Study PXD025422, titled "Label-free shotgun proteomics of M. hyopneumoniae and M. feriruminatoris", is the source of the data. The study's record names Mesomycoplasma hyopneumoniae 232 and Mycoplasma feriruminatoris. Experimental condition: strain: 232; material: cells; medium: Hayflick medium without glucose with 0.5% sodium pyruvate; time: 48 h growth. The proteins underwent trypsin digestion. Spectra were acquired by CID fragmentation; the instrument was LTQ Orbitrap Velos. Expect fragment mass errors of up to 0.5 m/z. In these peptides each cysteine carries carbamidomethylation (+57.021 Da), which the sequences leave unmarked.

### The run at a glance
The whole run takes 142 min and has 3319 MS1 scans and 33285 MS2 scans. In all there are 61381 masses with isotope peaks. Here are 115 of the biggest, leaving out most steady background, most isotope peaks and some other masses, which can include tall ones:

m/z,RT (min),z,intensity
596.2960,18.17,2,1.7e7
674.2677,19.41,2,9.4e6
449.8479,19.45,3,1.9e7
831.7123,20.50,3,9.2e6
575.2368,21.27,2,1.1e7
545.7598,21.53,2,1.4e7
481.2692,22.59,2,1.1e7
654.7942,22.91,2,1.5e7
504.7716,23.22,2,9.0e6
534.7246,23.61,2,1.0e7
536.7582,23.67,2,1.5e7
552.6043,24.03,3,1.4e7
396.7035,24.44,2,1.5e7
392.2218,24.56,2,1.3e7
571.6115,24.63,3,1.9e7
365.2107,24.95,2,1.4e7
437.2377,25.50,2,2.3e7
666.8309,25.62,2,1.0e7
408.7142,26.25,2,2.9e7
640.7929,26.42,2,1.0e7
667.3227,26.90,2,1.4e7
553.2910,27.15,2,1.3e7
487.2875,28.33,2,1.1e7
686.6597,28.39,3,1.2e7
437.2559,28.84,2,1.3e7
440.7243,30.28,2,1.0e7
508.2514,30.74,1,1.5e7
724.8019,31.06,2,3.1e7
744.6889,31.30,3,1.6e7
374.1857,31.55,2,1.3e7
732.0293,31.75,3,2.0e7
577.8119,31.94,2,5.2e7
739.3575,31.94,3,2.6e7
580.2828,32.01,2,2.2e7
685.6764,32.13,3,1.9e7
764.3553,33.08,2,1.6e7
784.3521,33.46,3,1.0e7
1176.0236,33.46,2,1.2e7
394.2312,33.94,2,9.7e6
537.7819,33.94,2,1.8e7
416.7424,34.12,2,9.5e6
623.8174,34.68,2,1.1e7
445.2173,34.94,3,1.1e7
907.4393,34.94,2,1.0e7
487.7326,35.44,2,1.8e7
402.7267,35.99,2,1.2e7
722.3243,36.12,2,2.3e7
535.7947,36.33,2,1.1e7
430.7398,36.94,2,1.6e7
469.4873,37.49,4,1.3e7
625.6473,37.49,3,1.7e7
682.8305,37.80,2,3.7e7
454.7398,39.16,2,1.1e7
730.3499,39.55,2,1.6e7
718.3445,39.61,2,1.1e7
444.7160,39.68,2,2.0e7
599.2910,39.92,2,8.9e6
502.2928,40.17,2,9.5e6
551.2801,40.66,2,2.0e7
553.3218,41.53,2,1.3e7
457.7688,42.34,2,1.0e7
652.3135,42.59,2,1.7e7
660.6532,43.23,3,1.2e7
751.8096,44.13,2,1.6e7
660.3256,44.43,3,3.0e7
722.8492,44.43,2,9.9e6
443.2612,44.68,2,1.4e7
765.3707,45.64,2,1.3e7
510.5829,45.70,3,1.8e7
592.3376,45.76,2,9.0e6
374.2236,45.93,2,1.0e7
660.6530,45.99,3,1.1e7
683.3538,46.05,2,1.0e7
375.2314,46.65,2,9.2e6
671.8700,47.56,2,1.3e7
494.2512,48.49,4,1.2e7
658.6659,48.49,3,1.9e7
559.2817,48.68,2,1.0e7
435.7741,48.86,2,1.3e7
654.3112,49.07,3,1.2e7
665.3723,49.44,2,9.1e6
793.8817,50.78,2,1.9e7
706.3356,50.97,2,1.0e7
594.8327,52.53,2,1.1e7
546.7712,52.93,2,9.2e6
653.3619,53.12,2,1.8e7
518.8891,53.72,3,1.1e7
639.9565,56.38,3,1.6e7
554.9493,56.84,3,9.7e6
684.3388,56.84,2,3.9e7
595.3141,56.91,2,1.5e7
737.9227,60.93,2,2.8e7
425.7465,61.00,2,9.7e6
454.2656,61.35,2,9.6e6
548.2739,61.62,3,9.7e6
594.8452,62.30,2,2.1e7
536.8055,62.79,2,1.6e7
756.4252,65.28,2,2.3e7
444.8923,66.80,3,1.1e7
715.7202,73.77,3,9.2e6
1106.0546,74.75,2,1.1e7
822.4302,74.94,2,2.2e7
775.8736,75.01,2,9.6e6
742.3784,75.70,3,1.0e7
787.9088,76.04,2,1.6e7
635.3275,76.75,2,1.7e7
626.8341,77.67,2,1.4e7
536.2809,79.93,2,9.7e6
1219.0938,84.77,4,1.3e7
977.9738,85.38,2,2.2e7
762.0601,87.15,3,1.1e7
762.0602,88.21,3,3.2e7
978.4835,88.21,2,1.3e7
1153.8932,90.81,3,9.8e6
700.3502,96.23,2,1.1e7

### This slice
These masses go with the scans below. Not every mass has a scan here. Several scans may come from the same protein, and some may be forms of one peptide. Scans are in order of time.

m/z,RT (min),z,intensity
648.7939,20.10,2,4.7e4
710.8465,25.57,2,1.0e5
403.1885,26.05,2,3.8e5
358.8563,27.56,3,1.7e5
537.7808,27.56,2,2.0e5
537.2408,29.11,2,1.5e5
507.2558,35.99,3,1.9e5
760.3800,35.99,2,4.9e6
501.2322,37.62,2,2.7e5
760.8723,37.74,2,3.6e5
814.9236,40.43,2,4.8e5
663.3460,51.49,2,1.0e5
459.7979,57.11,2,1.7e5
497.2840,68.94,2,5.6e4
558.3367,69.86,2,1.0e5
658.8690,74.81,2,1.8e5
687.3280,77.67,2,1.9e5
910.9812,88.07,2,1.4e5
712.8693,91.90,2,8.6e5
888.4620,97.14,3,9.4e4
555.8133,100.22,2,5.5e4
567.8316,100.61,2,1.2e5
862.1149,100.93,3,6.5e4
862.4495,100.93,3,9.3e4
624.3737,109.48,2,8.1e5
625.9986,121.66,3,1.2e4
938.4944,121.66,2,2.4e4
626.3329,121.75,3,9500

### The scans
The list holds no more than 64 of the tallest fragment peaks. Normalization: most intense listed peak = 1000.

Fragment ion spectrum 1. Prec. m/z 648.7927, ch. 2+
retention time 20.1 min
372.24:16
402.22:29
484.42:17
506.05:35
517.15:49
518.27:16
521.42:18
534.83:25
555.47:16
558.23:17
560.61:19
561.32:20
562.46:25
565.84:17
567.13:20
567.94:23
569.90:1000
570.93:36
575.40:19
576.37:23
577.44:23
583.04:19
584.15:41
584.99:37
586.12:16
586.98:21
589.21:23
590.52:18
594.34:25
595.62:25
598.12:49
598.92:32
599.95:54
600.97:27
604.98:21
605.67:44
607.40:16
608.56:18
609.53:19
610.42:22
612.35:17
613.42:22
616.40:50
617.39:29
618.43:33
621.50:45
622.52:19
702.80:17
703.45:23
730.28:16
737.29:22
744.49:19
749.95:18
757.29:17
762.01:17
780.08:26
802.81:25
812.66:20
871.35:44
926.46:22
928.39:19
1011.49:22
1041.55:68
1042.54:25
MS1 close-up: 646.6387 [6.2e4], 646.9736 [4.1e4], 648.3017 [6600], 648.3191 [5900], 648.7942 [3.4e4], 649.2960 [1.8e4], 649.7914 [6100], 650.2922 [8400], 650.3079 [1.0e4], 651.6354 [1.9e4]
Candidate sequences: no peptide assigned

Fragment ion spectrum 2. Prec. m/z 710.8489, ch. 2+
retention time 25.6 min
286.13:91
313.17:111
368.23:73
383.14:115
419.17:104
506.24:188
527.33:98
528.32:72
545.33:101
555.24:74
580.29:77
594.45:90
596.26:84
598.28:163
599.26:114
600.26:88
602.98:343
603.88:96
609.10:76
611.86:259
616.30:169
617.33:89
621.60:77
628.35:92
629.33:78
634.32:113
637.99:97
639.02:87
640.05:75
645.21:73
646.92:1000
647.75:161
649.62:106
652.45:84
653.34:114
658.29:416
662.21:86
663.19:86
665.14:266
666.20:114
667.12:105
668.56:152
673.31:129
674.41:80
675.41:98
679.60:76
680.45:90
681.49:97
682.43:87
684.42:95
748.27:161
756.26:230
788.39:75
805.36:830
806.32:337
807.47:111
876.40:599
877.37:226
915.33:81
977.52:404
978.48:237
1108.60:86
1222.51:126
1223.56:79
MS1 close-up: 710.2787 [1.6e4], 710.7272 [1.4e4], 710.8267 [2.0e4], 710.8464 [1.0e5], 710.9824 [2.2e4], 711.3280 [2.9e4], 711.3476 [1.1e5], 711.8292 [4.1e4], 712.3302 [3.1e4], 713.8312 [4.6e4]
Candidate sequences:
1) VVNMTAGNQSSNAK - firm
From: Large ribosomal subunit protein uL5 (rplE, Q601K2, Mesomycoplasma hyopneumoniae)
Labelled peaks: 313.17 -> b3, 419.17 -> y4, 506.24 -> y5, 527.33 -> b5-18, 545.33 -> b5, 555.24 -> y11^2+, 598.28 -> b6-18, 602.98 -> y12-18^2+, 611.86 -> y12^2+, 616.30 -> b6, 617.33 -> b6 M+1, 634.32 -> y6, 673.31 -> b7, 748.27 -> y7, 788.39 -> y8-17, 805.36 -> y8, 806.32 -> y8 M+1, 876.40 -> y9, 877.37 -> y9 M+1, 915.33 -> b9, 977.52 -> y10, 978.48 -> y10 M+1, 1108.60 -> y11, 1222.51 -> y12, 1223.56 -> y12 M+1

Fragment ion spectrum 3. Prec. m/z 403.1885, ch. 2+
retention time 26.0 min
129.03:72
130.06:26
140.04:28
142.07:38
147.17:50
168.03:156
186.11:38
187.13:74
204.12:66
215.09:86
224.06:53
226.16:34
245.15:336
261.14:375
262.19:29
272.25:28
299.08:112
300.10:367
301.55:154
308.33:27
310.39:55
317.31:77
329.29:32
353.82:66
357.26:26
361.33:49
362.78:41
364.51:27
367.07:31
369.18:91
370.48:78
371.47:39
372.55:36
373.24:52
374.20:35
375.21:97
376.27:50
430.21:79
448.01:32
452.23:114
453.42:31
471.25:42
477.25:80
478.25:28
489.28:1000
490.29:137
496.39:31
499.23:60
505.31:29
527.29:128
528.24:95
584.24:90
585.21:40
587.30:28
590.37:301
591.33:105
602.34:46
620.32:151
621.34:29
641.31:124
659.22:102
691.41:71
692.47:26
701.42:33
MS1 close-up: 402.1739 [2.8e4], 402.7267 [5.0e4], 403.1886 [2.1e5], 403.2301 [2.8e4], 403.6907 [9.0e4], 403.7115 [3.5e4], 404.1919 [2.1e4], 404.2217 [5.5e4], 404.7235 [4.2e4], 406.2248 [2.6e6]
Candidate sequences:
1) QGMPMGGK - firm
From: Large ribosomal subunit protein uL5 (rplE, Q601K2, Mesomycoplasma hyopneumoniae)
Labelled peaks: 147.17 -> y1, 168.03 -> b2-18, 187.13 -> y2-17, 204.12 -> y2, 245.15 -> y5^2+, 261.14 -> y3, 299.08 -> b3-18, 300.10 -> b3-17, 375.21 -> y4-17, 489.28 -> y5, 490.29 -> y5 M+1, 527.29 -> b5-18, 584.24 -> b6-18, 620.32 -> y6, 621.34 -> y6 M+1, 641.31 -> b7-18, 659.22 -> b7

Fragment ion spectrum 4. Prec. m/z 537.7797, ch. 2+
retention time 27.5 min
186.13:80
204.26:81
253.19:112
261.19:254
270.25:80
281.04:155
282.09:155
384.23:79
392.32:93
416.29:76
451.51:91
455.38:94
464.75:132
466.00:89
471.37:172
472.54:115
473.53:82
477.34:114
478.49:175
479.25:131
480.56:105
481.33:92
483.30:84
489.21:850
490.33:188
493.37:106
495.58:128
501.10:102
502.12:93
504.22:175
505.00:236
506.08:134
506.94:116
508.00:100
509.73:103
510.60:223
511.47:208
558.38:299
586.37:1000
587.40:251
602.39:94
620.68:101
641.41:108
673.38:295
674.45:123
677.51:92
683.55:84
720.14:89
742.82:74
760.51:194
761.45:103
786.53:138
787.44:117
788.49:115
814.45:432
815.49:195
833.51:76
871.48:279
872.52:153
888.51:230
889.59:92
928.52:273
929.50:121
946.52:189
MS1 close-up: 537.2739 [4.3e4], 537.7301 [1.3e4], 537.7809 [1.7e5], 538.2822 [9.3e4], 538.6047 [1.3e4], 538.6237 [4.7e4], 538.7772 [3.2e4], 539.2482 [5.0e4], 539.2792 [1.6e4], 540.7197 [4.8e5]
Relative to scan 3, the neutral mass is about 269.18 Da heavier. Shared peaks include that scan's y2, y3 and y5. Moved by the same mass: scan 3's b7 to 928.52 (b9 here).
Candidate sequences:
1) LRQGMPMGGK - firm
From: Large ribosomal subunit protein uL5 (rplE, Q601K2, Mesomycoplasma hyopneumoniae)
Labelled peaks: 186.13 -> y2-18, 204.26 -> y2, 253.19 -> b2-17, 261.19 -> y3, 270.25 -> b2, 392.32 -> y4, 455.38 -> b4, 489.21 -> y5, 490.33 -> y5 M+1, 586.37 -> b5, 587.40 -> b5 M+1, 814.45 -> b7, 815.49 -> b7 M+1, 871.48 -> b8, 872.52 -> b8 M+1, 928.52 -> b9, 929.50 -> b9 M+1

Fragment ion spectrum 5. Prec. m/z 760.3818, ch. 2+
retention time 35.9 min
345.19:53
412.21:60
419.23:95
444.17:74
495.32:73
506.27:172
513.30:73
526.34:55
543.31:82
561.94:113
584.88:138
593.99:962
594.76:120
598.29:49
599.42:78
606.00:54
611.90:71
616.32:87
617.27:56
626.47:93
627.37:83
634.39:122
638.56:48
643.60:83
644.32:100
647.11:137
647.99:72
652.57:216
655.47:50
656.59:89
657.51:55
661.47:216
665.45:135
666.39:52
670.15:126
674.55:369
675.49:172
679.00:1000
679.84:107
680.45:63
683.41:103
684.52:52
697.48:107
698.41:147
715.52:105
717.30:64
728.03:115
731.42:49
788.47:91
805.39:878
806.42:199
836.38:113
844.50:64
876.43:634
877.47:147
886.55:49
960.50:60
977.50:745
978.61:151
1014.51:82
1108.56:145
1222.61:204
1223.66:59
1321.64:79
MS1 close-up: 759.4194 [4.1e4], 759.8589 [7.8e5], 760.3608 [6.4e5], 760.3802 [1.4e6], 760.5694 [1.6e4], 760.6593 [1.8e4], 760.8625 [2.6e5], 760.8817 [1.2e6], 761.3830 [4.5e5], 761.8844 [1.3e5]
Compared with scan 2, the neutral mass is about 99.07 Da heavier. Shared peaks include scan 2's y5, y6, y8, y9, y10, y11, y12 and y12^2+. Moved by the same mass: that scan's b3 to 412.21 (b4 here), b5 to 644.32 (b6 here), b6 to 715.52 (b7 here), b9 to 1014.51 (b10 here).
Candidate sequences:
1) VVVNMTAGNQSSNAK - firm
From: Large ribosomal subunit protein uL5 (rplE, Q601K2, Mesomycoplasma hyopneumoniae)
Labelled peaks: 412.21 -> b4, 419.23 -> y4, 506.27 -> y5, 526.34 -> b5-17, 543.31 -> b5, 611.90 -> y12^2+, 616.32 -> y6-18 or a6, 626.47 -> b6-18, 634.39 -> y6, 644.32 -> b6, 661.47 -> y13^2+, 697.48 -> b7-18, 698.41 -> b7-17, 715.52 -> b7, 731.42 -> y7-17, 788.47 -> y8-17, 805.39 -> y8, 806.42 -> y8 M+1, 876.43 -> y9, 877.47 -> y9 M+1, 886.55 -> b9, 960.50 -> y10-17, 977.50 -> y10, 978.61 -> y10 M+1, 1014.51 -> b10, 1108.56 -> y11, 1222.61 -> y12, 1223.66 -> y12 M+1, 1321.64 -> y13

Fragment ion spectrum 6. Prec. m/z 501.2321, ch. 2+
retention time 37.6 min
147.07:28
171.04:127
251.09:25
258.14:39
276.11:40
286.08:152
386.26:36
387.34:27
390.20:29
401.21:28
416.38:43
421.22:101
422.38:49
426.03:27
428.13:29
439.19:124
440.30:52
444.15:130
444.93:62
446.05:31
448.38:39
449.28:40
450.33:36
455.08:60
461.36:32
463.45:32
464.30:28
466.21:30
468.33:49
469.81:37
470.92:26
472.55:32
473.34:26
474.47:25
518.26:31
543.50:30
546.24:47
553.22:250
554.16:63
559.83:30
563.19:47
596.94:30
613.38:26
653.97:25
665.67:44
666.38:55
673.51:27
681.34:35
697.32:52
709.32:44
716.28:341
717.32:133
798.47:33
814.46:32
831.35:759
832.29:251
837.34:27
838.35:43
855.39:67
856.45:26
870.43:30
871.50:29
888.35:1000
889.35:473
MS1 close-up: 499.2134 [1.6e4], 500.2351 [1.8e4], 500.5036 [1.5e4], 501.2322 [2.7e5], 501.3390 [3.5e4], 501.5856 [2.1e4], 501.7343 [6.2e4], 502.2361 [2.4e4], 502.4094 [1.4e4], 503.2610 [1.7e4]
Candidate sequences:
1) LGDYNYEK - firm
From: Oligopeptide transport ATP-binding protein OppF (oppF_1, A0A223MA36, Mesomycoplasma hyopneumoniae)
Labelled peaks: 147.07 -> y1, 171.04 -> b2, 276.11 -> y2, 286.08 -> b3, 421.22 -> y3-18 or a4, 439.19 -> y3, 449.28 -> b4, 546.24 -> b5-17, 553.22 -> y4, 554.16 -> y4 M+1, 563.19 -> b5, 709.32 -> b6-17, 716.28 -> y5, 717.32 -> y5 M+1, 831.35 -> y6, 832.29 -> y6 M+1, 837.34 -> b7-18, 838.35 -> b7-17, 855.39 -> b7, 856.45 -> b7 M+1, 888.35 -> y7, 889.35 -> y7 M+1

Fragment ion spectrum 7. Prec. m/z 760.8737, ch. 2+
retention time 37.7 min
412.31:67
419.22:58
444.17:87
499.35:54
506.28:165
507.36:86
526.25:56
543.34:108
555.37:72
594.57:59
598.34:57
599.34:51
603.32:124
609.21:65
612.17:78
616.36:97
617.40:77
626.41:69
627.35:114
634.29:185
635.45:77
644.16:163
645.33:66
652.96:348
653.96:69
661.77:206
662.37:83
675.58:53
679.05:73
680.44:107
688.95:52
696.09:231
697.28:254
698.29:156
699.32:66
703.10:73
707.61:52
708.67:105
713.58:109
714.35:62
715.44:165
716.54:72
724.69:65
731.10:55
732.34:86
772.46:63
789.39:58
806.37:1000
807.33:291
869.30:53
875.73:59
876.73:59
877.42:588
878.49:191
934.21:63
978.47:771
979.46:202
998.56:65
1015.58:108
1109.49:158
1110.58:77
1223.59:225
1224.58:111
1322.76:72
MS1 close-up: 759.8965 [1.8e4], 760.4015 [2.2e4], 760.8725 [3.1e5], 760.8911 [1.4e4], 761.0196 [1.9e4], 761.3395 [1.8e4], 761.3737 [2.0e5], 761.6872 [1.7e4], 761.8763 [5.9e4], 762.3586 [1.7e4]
Compared with scan 5, this peptide measures about 0.98 Da heavier. Shared peaks include that scan's b4, b5, b7, y4, y5, y6 and y13^2+.
Candidate sequences:
1) VVVNMTAGN(deam)QSSNAK - good
2) VVVNMTAGNQ(deam)SSNAK - speculative
From: Large ribosomal subunit protein uL5 (rplE, Q601K2, Mesomycoplasma hyopneumoniae)
Labelled peaks (first sequence): 412.31 -> b4, 419.22 -> y4, 506.28 -> y5, 526.25 -> b5-17, 543.34 -> b5, 555.37 -> y11^2+, 603.32 -> y12-18^2+, 616.36 -> a6 or y6-18, 626.41 -> b6-18, 627.35 -> b6-17, 634.29 -> y6, 635.45 -> y6 M+1, 652.96 -> y13-18^2+, 661.77 -> y13^2+, 715.44 -> b7, 716.54 -> b7 M+1, 732.34 -> y7-17, 772.46 -> b8, 789.39 -> y8-17, 806.37 -> y8, 807.33 -> y8 M+1, 877.42 -> y9, 878.49 -> y9 M+1, 978.47 -> y10, 979.46 -> y10 M+1, 998.56 -> b10-17, 1015.58 -> b10, 1109.49 -> y11, 1110.58 -> y11 M+1, 1223.59 -> y12, 1224.58 -> y12 M+1, 1322.76 -> y13

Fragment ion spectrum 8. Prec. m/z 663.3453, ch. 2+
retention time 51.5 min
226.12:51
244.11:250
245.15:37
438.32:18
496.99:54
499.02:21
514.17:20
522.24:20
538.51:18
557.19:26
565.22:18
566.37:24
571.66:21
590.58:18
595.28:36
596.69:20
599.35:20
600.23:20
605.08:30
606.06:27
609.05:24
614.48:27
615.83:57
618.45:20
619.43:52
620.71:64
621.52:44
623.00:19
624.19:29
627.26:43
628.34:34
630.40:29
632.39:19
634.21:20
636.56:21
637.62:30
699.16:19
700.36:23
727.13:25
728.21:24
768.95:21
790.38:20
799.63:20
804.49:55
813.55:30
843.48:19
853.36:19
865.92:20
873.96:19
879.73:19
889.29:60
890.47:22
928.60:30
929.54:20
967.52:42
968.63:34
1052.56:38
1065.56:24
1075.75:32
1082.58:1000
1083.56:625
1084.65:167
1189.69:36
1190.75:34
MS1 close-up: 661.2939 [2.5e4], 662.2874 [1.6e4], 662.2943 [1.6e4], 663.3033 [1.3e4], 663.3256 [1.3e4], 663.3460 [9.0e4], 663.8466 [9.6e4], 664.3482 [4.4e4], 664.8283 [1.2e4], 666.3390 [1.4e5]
Candidate sequences:
1) RGSLAGYVYDPK - fair
From: Oligopeptide transport ATP-binding protein OppF (oppF_1, A0A223MA36, Mesomycoplasma hyopneumoniae), if the peptide is right
Labelled peaks: 226.12 -> y2-18, 244.11 -> y2, 804.49 -> b8, 967.52 -> b9, 1065.56 -> b10-17, 1082.58 -> b10, 1083.56 -> b10 M+1

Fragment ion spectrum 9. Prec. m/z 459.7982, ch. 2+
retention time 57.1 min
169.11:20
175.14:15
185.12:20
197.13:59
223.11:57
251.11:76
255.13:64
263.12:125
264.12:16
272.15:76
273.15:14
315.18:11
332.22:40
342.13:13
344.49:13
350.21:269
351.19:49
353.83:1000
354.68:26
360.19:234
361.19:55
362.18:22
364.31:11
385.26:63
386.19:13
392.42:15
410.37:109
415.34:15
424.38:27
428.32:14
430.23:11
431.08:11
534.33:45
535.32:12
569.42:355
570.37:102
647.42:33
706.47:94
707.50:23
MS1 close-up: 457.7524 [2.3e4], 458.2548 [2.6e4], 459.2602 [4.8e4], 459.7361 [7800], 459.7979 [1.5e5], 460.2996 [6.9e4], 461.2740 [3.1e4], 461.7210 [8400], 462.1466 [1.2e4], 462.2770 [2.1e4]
Candidate sequences:
1) VLHIAIPR - firm
From: Large ribosomal subunit protein uL5 (rplE, Q601K2, Mesomycoplasma hyopneumoniae)
Labelled peaks: 175.14 -> y1, 185.12 -> a2, 255.13 -> y2-17, 272.15 -> y2, 332.22 -> b3-18, 350.21 -> b3, 351.19 -> b3 M+1, 353.83 -> y6^2+, 385.26 -> y3, 386.19 -> y3 M+1, 410.37 -> y7^2+, 534.33 -> b5, 535.32 -> b5 M+1, 569.42 -> y5, 570.37 -> y5 M+1, 647.42 -> b6, 706.47 -> y6, 707.50 -> y6 M+1

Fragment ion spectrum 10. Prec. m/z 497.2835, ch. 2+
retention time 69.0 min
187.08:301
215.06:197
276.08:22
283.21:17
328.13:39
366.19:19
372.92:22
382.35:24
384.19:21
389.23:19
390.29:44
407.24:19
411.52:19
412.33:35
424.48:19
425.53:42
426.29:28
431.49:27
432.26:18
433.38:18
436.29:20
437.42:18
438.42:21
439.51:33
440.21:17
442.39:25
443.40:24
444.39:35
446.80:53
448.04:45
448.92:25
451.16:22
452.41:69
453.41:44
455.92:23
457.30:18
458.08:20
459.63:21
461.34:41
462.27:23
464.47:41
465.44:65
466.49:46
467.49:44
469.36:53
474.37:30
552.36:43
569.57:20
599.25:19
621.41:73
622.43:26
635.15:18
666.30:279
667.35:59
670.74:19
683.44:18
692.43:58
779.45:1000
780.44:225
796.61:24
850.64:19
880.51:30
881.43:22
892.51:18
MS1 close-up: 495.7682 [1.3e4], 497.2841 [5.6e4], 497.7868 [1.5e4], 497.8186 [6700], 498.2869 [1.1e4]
Candidate sequences:
1) TLINYLEK - firm
From: Oligopeptide transport ATP-binding protein OppF (oppF_1, A0A223MA36, Mesomycoplasma hyopneumoniae)
Labelled peaks: 187.08 -> a2, 215.06 -> b2, 276.08 -> y2, 328.13 -> b3, 442.39 -> b4, 552.36 -> y4, 666.30 -> y5, 667.35 -> y5 M+1, 779.45 -> y6, 780.44 -> y6 M+1

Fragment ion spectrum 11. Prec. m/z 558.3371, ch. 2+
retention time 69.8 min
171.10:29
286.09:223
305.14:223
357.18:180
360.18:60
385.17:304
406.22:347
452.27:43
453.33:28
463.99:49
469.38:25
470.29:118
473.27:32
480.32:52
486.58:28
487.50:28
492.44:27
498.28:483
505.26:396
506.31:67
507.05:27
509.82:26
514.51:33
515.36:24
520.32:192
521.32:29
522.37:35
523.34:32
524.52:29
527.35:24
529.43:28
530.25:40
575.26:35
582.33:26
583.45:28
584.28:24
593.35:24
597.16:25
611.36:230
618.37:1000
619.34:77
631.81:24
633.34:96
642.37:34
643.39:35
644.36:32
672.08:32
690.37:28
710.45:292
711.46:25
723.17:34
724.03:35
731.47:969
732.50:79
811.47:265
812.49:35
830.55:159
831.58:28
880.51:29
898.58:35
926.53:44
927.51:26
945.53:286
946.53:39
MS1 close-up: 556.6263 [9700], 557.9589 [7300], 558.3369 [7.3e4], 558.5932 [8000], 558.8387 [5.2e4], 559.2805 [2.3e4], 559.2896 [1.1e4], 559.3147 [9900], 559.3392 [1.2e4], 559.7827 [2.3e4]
Candidate sequences:
1) GLDVIIVTSAK - firm
From: Large ribosomal subunit protein uL5 (rplE, Q601K2, Mesomycoplasma hyopneumoniae)
Labelled peaks: 171.10 -> b2, 286.09 -> b3, 305.14 -> y3, 357.18 -> a4, 385.17 -> b4, 406.22 -> y4, 470.29 -> a5, 473.27 -> y9^2+, 480.32 -> b5-18, 498.28 -> b5, 505.26 -> y5, 506.31 -> y5 M+1, 593.35 -> b6-18, 611.36 -> b6, 618.37 -> y6, 619.34 -> y6 M+1, 710.45 -> b7, 711.46 -> b7 M+1, 731.47 -> y7, 732.50 -> y7 M+1, 811.47 -> b8, 830.55 -> y8, 831.58 -> y8 M+1, 880.51 -> b9-18, 898.58 -> b9, 945.53 -> y9, 946.53 -> y9 M+1

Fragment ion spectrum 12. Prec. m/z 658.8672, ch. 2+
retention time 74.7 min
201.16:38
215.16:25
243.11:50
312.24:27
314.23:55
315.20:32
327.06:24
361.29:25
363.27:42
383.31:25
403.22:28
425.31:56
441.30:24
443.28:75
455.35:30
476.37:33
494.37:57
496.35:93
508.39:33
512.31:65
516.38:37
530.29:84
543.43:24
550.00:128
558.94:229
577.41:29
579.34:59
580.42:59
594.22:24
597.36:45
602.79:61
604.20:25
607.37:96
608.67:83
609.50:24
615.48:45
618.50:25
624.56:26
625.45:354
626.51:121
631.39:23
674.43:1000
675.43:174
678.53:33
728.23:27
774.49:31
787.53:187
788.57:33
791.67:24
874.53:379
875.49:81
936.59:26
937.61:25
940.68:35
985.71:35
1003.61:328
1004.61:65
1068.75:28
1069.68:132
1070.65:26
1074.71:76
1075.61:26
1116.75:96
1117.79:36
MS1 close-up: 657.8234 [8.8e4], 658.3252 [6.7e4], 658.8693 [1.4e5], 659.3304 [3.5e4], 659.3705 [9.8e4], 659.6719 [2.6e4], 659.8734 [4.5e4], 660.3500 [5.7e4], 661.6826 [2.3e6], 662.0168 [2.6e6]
Candidate sequences:
1) SLIESIPTIESK - firm
From: Oligopeptide transport ATP-binding protein OppF (oppF_1, A0A223MA36, Mesomycoplasma hyopneumoniae)
Labelled peaks: 201.16 -> b2, 314.23 -> b3, 363.27 -> y3, 425.31 -> b4-18, 443.28 -> b4, 476.37 -> y4, 512.31 -> b5-18, 530.29 -> b5, 550.00 -> y10-18^2+, 558.94 -> y10^2+, 577.41 -> y5, 625.45 -> b6-18, 626.51 -> b6-18 M+1, 674.43 -> y6, 675.43 -> y6 M+1, 787.53 -> y7, 788.57 -> y7 M+1, 874.53 -> y8, 875.49 -> y8 M+1, 936.59 -> b9-18, 1003.61 -> y9, 1004.61 -> y9 M+1, 1116.75 -> y10, 1117.79 -> y10 M+1

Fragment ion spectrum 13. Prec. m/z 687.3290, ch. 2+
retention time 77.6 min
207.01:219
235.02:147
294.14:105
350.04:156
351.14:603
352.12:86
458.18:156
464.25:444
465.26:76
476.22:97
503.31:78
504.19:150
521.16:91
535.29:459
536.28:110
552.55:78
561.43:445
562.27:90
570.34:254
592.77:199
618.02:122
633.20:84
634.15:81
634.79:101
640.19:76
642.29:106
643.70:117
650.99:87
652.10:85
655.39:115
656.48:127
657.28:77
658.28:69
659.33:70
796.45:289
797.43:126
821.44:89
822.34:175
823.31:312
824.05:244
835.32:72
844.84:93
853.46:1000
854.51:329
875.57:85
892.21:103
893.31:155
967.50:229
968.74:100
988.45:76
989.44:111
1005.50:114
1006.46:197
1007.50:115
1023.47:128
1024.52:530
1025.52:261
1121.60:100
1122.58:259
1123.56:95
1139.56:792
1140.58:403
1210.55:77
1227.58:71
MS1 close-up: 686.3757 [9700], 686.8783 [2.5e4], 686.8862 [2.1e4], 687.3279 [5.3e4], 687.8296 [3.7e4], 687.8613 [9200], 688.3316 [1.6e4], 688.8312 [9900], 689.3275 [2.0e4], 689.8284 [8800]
Candidate sequences:
1) SFDGNGNFALGFK - firm
From: Large ribosomal subunit protein uL5 (rplE, Q601K2, Mesomycoplasma hyopneumoniae)
Labelled peaks: 207.01 -> a2, 235.02 -> b2, 294.14 -> y2, 350.04 -> b3, 351.14 -> y3, 352.12 -> y3 M+1, 464.25 -> y4, 465.26 -> y4 M+1, 503.31 -> b5-18, 504.19 -> b5-17, 521.16 -> b5, 535.29 -> y5, 536.28 -> y5 M+1, 561.43 -> y11-18^2+, 570.34 -> y11^2+, 643.70 -> y12^2+, 796.45 -> y7, 797.43 -> y7 M+1, 822.34 -> b8-17, 853.46 -> y8, 854.51 -> y8 M+1, 893.31 -> b9-17, 967.50 -> y9, 1005.50 -> b10-18, 1006.46 -> b10-17 or y10-18, 1023.47 -> b10, 1024.52 -> y10, 1025.52 -> y10 M+1, 1139.56 -> y11, 1140.58 -> y11 M+1, 1210.55 -> b12-17, 1227.58 -> b12

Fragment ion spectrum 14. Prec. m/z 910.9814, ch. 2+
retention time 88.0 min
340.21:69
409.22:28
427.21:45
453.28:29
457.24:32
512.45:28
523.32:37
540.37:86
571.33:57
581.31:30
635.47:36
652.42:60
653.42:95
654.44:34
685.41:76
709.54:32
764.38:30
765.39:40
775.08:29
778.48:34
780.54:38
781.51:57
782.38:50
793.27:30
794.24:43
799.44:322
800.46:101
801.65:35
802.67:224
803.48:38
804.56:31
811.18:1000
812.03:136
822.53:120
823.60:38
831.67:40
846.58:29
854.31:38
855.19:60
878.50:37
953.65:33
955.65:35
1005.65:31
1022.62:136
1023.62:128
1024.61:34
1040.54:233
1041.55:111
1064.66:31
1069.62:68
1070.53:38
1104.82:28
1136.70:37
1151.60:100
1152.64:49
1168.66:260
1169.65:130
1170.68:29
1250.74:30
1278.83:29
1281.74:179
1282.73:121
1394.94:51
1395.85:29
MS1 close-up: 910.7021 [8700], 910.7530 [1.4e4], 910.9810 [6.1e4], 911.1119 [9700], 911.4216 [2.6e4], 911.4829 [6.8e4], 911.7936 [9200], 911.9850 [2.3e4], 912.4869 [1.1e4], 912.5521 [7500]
Candidate sequences:
1) ISPEIIQQINNNFYK - firm
From: Oligopeptide transport ATP-binding protein OppF (oppF_1, A0A223MA36, Mesomycoplasma hyopneumoniae)
Labelled peaks: 409.22 -> b4-18, 427.21 -> b4, 457.24 -> y3, 512.45 -> a5, 540.37 -> b5, 571.33 -> y4, 635.47 -> b6-18, 653.42 -> b6, 654.44 -> b6 M+1, 685.41 -> y5, 764.38 -> b7-17, 781.51 -> b7, 799.44 -> y6, 800.46 -> y6 M+1, 811.18 -> y13^2+, 1005.65 -> b9-17, 1022.62 -> b9, 1040.54 -> y8, 1041.55 -> y8 M+1, 1136.70 -> b10, 1151.60 -> y9-17, 1152.64 -> y9-17 M+1, 1168.66 -> y9, 1169.65 -> y9 M+1, 1250.74 -> b11, 1281.74 -> y10, 1282.73 -> y10 M+1, 1394.94 -> y11, 1395.85 -> y11 M+1

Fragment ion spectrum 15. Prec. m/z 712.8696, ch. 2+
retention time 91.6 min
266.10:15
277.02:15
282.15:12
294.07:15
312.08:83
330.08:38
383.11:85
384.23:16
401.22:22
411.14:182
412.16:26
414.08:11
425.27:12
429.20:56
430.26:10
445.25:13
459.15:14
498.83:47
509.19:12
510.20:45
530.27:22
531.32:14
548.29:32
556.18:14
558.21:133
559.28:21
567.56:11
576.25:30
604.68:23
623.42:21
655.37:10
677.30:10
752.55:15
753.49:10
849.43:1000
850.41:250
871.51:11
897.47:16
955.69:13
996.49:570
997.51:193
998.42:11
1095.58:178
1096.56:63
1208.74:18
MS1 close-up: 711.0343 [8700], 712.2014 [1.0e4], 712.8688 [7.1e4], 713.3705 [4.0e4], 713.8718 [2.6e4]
Candidate sequences:
1) ESIVFPEITFDK - firm
From: Large ribosomal subunit protein uL5 (rplE, Q601K2, Mesomycoplasma hyopneumoniae)
Labelled peaks: 312.08 -> b3-18, 330.08 -> b3, 401.22 -> a4, 411.14 -> b4-18, 429.20 -> b4, 430.26 -> b4 M+1, 498.83 -> y8^2+, 510.20 -> y4, 558.21 -> b5-18, 576.25 -> b5, 604.68 -> y10^2+, 623.42 -> y5, 849.43 -> y7, 850.41 -> y7 M+1, 996.49 -> y8, 997.51 -> y8 M+1, 1095.58 -> y9, 1096.56 -> y9 M+1

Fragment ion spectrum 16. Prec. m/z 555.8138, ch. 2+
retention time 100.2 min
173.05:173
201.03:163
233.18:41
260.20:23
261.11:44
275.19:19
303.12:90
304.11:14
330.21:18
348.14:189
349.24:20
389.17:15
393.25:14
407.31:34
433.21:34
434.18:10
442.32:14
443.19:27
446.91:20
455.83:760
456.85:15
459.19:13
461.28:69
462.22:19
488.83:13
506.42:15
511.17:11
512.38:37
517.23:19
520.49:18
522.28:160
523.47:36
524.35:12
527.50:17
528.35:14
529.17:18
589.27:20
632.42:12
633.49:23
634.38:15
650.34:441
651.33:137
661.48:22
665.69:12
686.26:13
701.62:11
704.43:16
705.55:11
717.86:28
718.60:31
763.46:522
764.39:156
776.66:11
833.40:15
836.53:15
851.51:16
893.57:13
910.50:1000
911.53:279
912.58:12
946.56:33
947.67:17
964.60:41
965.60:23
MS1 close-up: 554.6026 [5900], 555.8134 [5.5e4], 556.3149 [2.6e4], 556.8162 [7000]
Candidate sequences:
1) SLFLQDFLK - firm
From: Oligopeptide transport ATP-binding protein OppF (oppF_1, A0A223MA36, Mesomycoplasma hyopneumoniae)
Labelled peaks: 173.05 -> a2, 201.03 -> b2, 260.20 -> y2, 348.14 -> b3, 407.31 -> y3, 433.21 -> a4, 443.19 -> b4-18, 455.83 -> y7^2+, 461.28 -> b4, 462.22 -> b4 M+1, 512.38 -> y8^2+, 522.28 -> y4, 523.47 -> y4 M+1, 650.34 -> y5, 651.33 -> y5 M+1, 763.46 -> y6, 764.39 -> y6 M+1, 910.50 -> y7, 911.53 -> y7 M+1, 946.56 -> b8-18, 947.67 -> b8-18 M+1, 964.60 -> b8, 965.60 -> b8 M+1

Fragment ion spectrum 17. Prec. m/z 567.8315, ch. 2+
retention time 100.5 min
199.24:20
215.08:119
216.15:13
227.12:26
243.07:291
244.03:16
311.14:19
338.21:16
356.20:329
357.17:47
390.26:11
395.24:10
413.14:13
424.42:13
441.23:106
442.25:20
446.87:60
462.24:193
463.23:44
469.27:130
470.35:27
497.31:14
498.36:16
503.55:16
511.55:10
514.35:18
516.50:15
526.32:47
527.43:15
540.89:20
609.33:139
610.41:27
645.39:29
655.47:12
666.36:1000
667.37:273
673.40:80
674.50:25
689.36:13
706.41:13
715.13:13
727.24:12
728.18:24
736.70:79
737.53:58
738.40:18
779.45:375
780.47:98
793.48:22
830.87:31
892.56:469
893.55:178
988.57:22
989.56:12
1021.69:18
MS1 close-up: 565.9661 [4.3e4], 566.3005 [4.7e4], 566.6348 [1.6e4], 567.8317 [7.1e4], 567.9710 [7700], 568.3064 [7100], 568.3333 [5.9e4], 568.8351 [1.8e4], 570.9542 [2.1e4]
Candidate sequences:
1) LELLGFPFAK - firm
From: Large ribosomal subunit protein uL5 (rplE, Q601K2, Mesomycoplasma hyopneumoniae)
Labelled peaks: 215.08 -> a2, 243.07 -> b2, 356.20 -> b3, 357.17 -> b3 M+1, 441.23 -> a4, 446.87 -> y8^2+, 462.24 -> y4, 463.23 -> y4 M+1, 469.27 -> b4, 470.35 -> b4 M+1, 526.32 -> b5, 527.43 -> b5 M+1, 609.33 -> y5, 610.41 -> y5 M+1, 645.39 -> a6, 666.36 -> y6, 667.37 -> y6 M+1, 673.40 -> b6, 674.50 -> b6 M+1, 779.45 -> y7, 780.47 -> y7 M+1, 892.56 -> y8, 893.55 -> y8 M+1, 988.57 -> b9, 989.56 -> b9 M+1

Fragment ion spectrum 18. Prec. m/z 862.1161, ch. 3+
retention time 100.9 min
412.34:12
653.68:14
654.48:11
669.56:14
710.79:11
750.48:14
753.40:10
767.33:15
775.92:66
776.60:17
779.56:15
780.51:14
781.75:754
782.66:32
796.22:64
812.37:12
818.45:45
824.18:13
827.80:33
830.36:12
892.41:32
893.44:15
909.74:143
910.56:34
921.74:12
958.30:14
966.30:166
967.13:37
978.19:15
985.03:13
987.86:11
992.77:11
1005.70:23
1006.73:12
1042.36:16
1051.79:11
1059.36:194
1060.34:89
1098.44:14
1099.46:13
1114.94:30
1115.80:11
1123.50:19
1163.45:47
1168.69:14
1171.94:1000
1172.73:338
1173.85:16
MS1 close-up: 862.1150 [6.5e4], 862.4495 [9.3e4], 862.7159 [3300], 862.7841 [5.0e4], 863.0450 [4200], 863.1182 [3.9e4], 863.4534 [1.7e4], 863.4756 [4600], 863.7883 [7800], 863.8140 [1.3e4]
Candidate sequences:
1) NQPQWINLGNNHYILATFAELK - firm
From: Oligopeptide transport ATP-binding protein OppF (oppF_1, A0A223MA36, Mesomycoplasma hyopneumoniae)
Labelled peaks: 781.75 -> y20^3+, 796.22 -> y14^2+, 892.41 -> y8, 893.44 -> y8 M+1, 909.74 -> y16^2+, 966.30 -> y17^2+, 1005.70 -> y9, 1006.73 -> y9 M+1, 1059.36 -> y18^2+, 1171.94 -> y20^2+

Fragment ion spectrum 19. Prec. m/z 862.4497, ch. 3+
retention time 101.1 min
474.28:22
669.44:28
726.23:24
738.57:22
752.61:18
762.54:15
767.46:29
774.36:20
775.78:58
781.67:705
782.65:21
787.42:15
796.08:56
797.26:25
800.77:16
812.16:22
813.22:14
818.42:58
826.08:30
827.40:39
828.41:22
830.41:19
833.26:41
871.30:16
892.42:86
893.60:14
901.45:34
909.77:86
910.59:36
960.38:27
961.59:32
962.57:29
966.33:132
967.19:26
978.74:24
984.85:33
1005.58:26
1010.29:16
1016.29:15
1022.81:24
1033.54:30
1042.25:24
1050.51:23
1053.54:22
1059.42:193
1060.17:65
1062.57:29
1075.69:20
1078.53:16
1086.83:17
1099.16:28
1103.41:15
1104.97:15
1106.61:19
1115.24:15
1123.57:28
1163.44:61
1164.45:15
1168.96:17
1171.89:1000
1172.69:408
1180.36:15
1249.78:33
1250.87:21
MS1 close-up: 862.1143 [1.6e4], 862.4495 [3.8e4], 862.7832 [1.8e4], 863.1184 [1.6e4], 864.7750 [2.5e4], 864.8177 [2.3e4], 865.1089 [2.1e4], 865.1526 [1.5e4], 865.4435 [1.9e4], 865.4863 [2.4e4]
Candidate sequences:
1) NQPQWINLGNNHYILATFAELK as its M+1 isotope - speculative
2) NQPQWIN(deam)LGNNHYILATFAELK - speculative
3) NQPQWINLGN(deam)NHYILATFAELK - speculative
4) NQPQWINLGNN(deam)HYILATFAELK - speculative
From: Oligopeptide transport ATP-binding protein OppF (oppF_1, A0A223MA36, Mesomycoplasma hyopneumoniae)
Labelled peaks (first sequence): 781.67 -> y20^3+ or b13-18^2+, 796.08 -> y14^2+, 892.42 -> y8, 893.60 -> y8 M+1, 909.77 -> y16^2+, 966.33 -> y17^2+, 1005.58 -> y9, 1033.54 -> b9-18, 1059.42 -> y18^2+, 1171.89 -> y20^2+

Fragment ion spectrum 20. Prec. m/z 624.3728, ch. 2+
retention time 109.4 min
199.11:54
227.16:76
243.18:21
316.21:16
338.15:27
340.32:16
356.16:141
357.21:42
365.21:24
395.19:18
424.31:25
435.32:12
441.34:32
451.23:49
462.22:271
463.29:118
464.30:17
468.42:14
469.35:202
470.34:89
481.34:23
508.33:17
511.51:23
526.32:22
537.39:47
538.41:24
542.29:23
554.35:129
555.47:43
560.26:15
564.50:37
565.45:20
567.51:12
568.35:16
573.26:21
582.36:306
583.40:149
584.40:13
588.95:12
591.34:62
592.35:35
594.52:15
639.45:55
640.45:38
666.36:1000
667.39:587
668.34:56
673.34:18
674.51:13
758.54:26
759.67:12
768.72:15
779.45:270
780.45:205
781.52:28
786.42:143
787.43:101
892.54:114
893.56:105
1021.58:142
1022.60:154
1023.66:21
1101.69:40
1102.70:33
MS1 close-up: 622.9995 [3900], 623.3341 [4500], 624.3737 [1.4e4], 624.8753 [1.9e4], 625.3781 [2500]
Against scan 17, this peptide measures about 113.08 Da heavier. Recurring here: that scan's y4, y6, y7 and y8. Shifted by that mass: scan 17's b2 to 356.16 (b3 here), b3 to 469.35 (b4 here), b4 to 582.36 (b5 here), b5 to 639.45 (b6 here), b6 to 786.42 (b7 here).
Candidate sequences:
1) LLELLGFPFAK - firm
From: Large ribosomal subunit protein uL5 (rplE, Q601K2, Mesomycoplasma hyopneumoniae)
Labelled peaks: 199.11 -> a2, 227.16 -> b2, 338.15 -> b3-18, 356.16 -> b3, 357.21 -> b3 M+1, 365.21 -> y3, 441.34 -> a4, 451.23 -> b4-18, 462.22 -> y4, 469.35 -> b4, 511.51 -> y9^2+, 554.35 -> a5, 564.50 -> b5-18, 582.36 -> b5, 583.40 -> b5 M+1, 591.34 -> y5-18, 639.45 -> b6, 666.36 -> y6, 758.54 -> a7, 779.45 -> y7, 786.42 -> b7, 892.54 -> y8, 1021.58 -> y9, 1101.69 -> b10, 1102.70 -> b10 M+1

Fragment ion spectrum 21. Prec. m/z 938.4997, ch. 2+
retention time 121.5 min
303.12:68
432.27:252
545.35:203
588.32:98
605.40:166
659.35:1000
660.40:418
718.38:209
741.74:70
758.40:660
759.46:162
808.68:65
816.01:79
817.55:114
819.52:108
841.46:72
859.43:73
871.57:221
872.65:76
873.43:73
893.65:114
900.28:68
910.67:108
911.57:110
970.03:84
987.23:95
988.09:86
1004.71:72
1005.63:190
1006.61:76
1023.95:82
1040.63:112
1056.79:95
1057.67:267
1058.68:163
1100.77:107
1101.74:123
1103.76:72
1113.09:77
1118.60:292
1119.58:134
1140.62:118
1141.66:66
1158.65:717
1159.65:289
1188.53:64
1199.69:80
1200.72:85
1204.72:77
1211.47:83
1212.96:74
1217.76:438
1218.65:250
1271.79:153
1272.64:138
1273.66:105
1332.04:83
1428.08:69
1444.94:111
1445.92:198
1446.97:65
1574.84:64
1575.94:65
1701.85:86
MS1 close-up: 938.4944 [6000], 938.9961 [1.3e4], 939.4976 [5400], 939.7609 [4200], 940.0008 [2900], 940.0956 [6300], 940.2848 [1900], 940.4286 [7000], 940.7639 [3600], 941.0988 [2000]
Candidate sequences:
1) NIYDVITEGLVNLEQR - good
From: Oligopeptide transport ATP-binding protein OppF (oppF_1, A0A223MA36, Mesomycoplasma hyopneumoniae)
Labelled peaks: 303.12 -> y2, 432.27 -> y3, 545.35 -> y4, 588.32 -> b5-17, 605.40 -> b5, 659.35 -> y5, 660.40 -> y5 M+1, 718.38 -> b6, 758.40 -> y6, 759.46 -> y6 M+1, 816.01 -> y14-18^2+, 819.52 -> b7, 871.57 -> y7, 872.65 -> y7 M+1, 911.57 -> y8-17, 1005.63 -> b9, 1006.61 -> b9 M+1, 1040.63 -> y9-17, 1057.67 -> y9, 1058.68 -> y9 M+1, 1118.60 -> b10, 1119.58 -> b10 M+1, 1140.62 -> y10-18, 1158.65 -> y10, 1159.65 -> y10 M+1, 1199.69 -> b11-18, 1200.72 -> b11-17, 1217.76 -> b11, 1218.65 -> b11 M+1, 1271.79 -> y11, 1272.64 -> y11 M+1, 1444.94 -> b13, 1701.85 -> b15

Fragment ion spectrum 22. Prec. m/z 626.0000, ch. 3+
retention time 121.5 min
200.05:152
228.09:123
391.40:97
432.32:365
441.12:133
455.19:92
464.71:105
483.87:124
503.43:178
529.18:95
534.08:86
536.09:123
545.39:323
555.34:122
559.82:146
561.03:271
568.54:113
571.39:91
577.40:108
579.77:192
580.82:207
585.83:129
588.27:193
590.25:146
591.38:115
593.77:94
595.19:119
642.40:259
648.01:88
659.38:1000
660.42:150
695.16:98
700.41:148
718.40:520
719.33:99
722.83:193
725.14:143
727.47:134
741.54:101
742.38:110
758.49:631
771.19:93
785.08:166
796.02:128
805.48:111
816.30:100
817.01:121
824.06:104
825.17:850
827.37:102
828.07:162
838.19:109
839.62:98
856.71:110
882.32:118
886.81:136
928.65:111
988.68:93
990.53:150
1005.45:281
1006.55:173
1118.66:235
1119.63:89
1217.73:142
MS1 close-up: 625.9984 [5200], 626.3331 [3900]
Same neutral mass as scan 21, in a different charge state and at about the same time. Shared peaks include scan 21's b6, b10, b11, y3, y4, y5 and y6.
Candidate sequences:
1) NIYDVITEGLVNLEQR - firm
From: Oligopeptide transport ATP-binding protein OppF (oppF_1, A0A223MA36, Mesomycoplasma hyopneumoniae)
Labelled peaks: 391.40 -> b3, 432.32 -> y3, 503.43 -> b9^2+, 545.39 -> y4, 559.82 -> b10^2+, 577.40 -> a5, 642.40 -> y5-17, 659.38 -> y5, 660.42 -> y5 M+1, 700.41 -> b6-18, 718.40 -> b6, 719.33 -> b6 M+1, 758.49 -> y6, 825.17 -> y14^2+, 928.65 -> y8, 1118.66 -> b10, 1119.63 -> b10 M+1, 1217.73 -> b11

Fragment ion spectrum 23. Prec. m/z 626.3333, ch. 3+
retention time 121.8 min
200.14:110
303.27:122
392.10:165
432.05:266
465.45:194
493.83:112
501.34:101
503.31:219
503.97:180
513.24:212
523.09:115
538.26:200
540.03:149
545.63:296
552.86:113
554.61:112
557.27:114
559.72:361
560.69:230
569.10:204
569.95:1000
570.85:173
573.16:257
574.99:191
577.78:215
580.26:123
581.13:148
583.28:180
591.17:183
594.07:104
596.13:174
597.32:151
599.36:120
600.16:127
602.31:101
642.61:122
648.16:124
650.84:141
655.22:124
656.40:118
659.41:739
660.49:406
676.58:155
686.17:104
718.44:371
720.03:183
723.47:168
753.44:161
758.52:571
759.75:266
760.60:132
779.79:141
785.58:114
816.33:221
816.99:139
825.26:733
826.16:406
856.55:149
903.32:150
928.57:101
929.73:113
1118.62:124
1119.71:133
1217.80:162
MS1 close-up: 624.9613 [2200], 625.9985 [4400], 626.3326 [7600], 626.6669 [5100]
Candidate sequences:
1) NIYDVITEGLVNLEQR as its M+1 isotope - firm
From: Oligopeptide transport ATP-binding protein OppF (oppF_1, A0A223MA36, Mesomycoplasma hyopneumoniae)
Labelled peaks: 200.14 -> a2, 303.27 -> y2, 503.31 -> b9^2+, 559.72 -> b10^2+, 580.26 -> y10^2+, 659.41 -> y5, 660.49 -> y5 M+1, 686.17 -> y12^2+, 718.44 -> b6, 758.52 -> y6, 825.26 -> y14^2+, 928.57 -> y8, 1118.62 -> b10, 1217.80 -> b11

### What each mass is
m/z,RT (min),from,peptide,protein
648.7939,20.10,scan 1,not assigned,-
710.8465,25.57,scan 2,VVNMTAGNQSSNAK,rplE
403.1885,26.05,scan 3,QGMPMGGK,rplE
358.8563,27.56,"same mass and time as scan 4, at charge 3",LRQGMPMGGK,rplE
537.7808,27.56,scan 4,LRQGMPMGGK,rplE
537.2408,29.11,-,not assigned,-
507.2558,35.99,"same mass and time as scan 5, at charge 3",VVVNMTAGNQSSNAK,rplE
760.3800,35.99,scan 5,VVVNMTAGNQSSNAK,rplE
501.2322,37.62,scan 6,LGDYNYEK,Oligopeptide transport ATP-binding protein OppF (A0A223MA36)
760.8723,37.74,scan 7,VVVNMTAGN(deam)QSSNAK (site uncertain),rplE
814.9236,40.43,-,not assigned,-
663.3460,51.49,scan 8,RGSLAGYVYDPK (uncertain),"Oligopeptide transport ATP-binding protein OppF (A0A223MA36), if the peptide is right"
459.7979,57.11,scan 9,VLHIAIPR,rplE
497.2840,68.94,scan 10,TLINYLEK,Oligopeptide transport ATP-binding protein OppF (A0A223MA36)
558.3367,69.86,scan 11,GLDVIIVTSAK,rplE
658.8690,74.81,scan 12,SLIESIPTIESK,Oligopeptide transport ATP-binding protein OppF (A0A223MA36)
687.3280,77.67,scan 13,SFDGNGNFALGFK,rplE
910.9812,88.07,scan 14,ISPEIIQQINNNFYK,Oligopeptide transport ATP-binding protein OppF (A0A223MA36)
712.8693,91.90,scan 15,ESIVFPEITFDK,rplE
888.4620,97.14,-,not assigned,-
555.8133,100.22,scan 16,SLFLQDFLK,Oligopeptide transport ATP-binding protein OppF (A0A223MA36)
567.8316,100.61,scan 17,LELLGFPFAK,rplE
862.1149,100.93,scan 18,NQPQWINLGNNHYILATFAELK,Oligopeptide transport ATP-binding protein OppF (A0A223MA36)
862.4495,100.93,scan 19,NQPQWINLGNNHYILATFAELK as its M+1 isotope (uncertain),Oligopeptide transport ATP-binding protein OppF (A0A223MA36)
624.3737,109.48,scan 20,LLELLGFPFAK,rplE
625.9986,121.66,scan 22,NIYDVITEGLVNLEQR,Oligopeptide transport ATP-binding protein OppF (A0A223MA36)
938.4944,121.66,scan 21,NIYDVITEGLVNLEQR,Oligopeptide transport ATP-binding protein OppF (A0A223MA36)
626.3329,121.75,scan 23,NIYDVITEGLVNLEQR as its M+1 isotope,Oligopeptide transport ATP-binding protein OppF (A0A223MA36)

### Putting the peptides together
- Scans 2, 3, 4, 5, 7, 9, 11, 13, 15, 17 and 20: 10 peptides of Large ribosomal subunit protein uL5 (rplE, Q601K2, Mesomycoplasma hyopneumoniae). These scans cover residues 34-48, 79-88, 103-110, 121-145, 151-161 and 169-179 of its 181 residues.
- Scans 6, 10, 12, 14, 16, 18, 19, 21, 22 and 23: 7 peptides of Oligopeptide transport ATP-binding protein OppF (oppF_1, A0A223MA36, Mesomycoplasma hyopneumoniae). These scans cover residues 146-161, 191-205, 218-225, 241-249, 379-390, 410-431 and 435-442 of its 443 residues. Scan 8 may belong here too.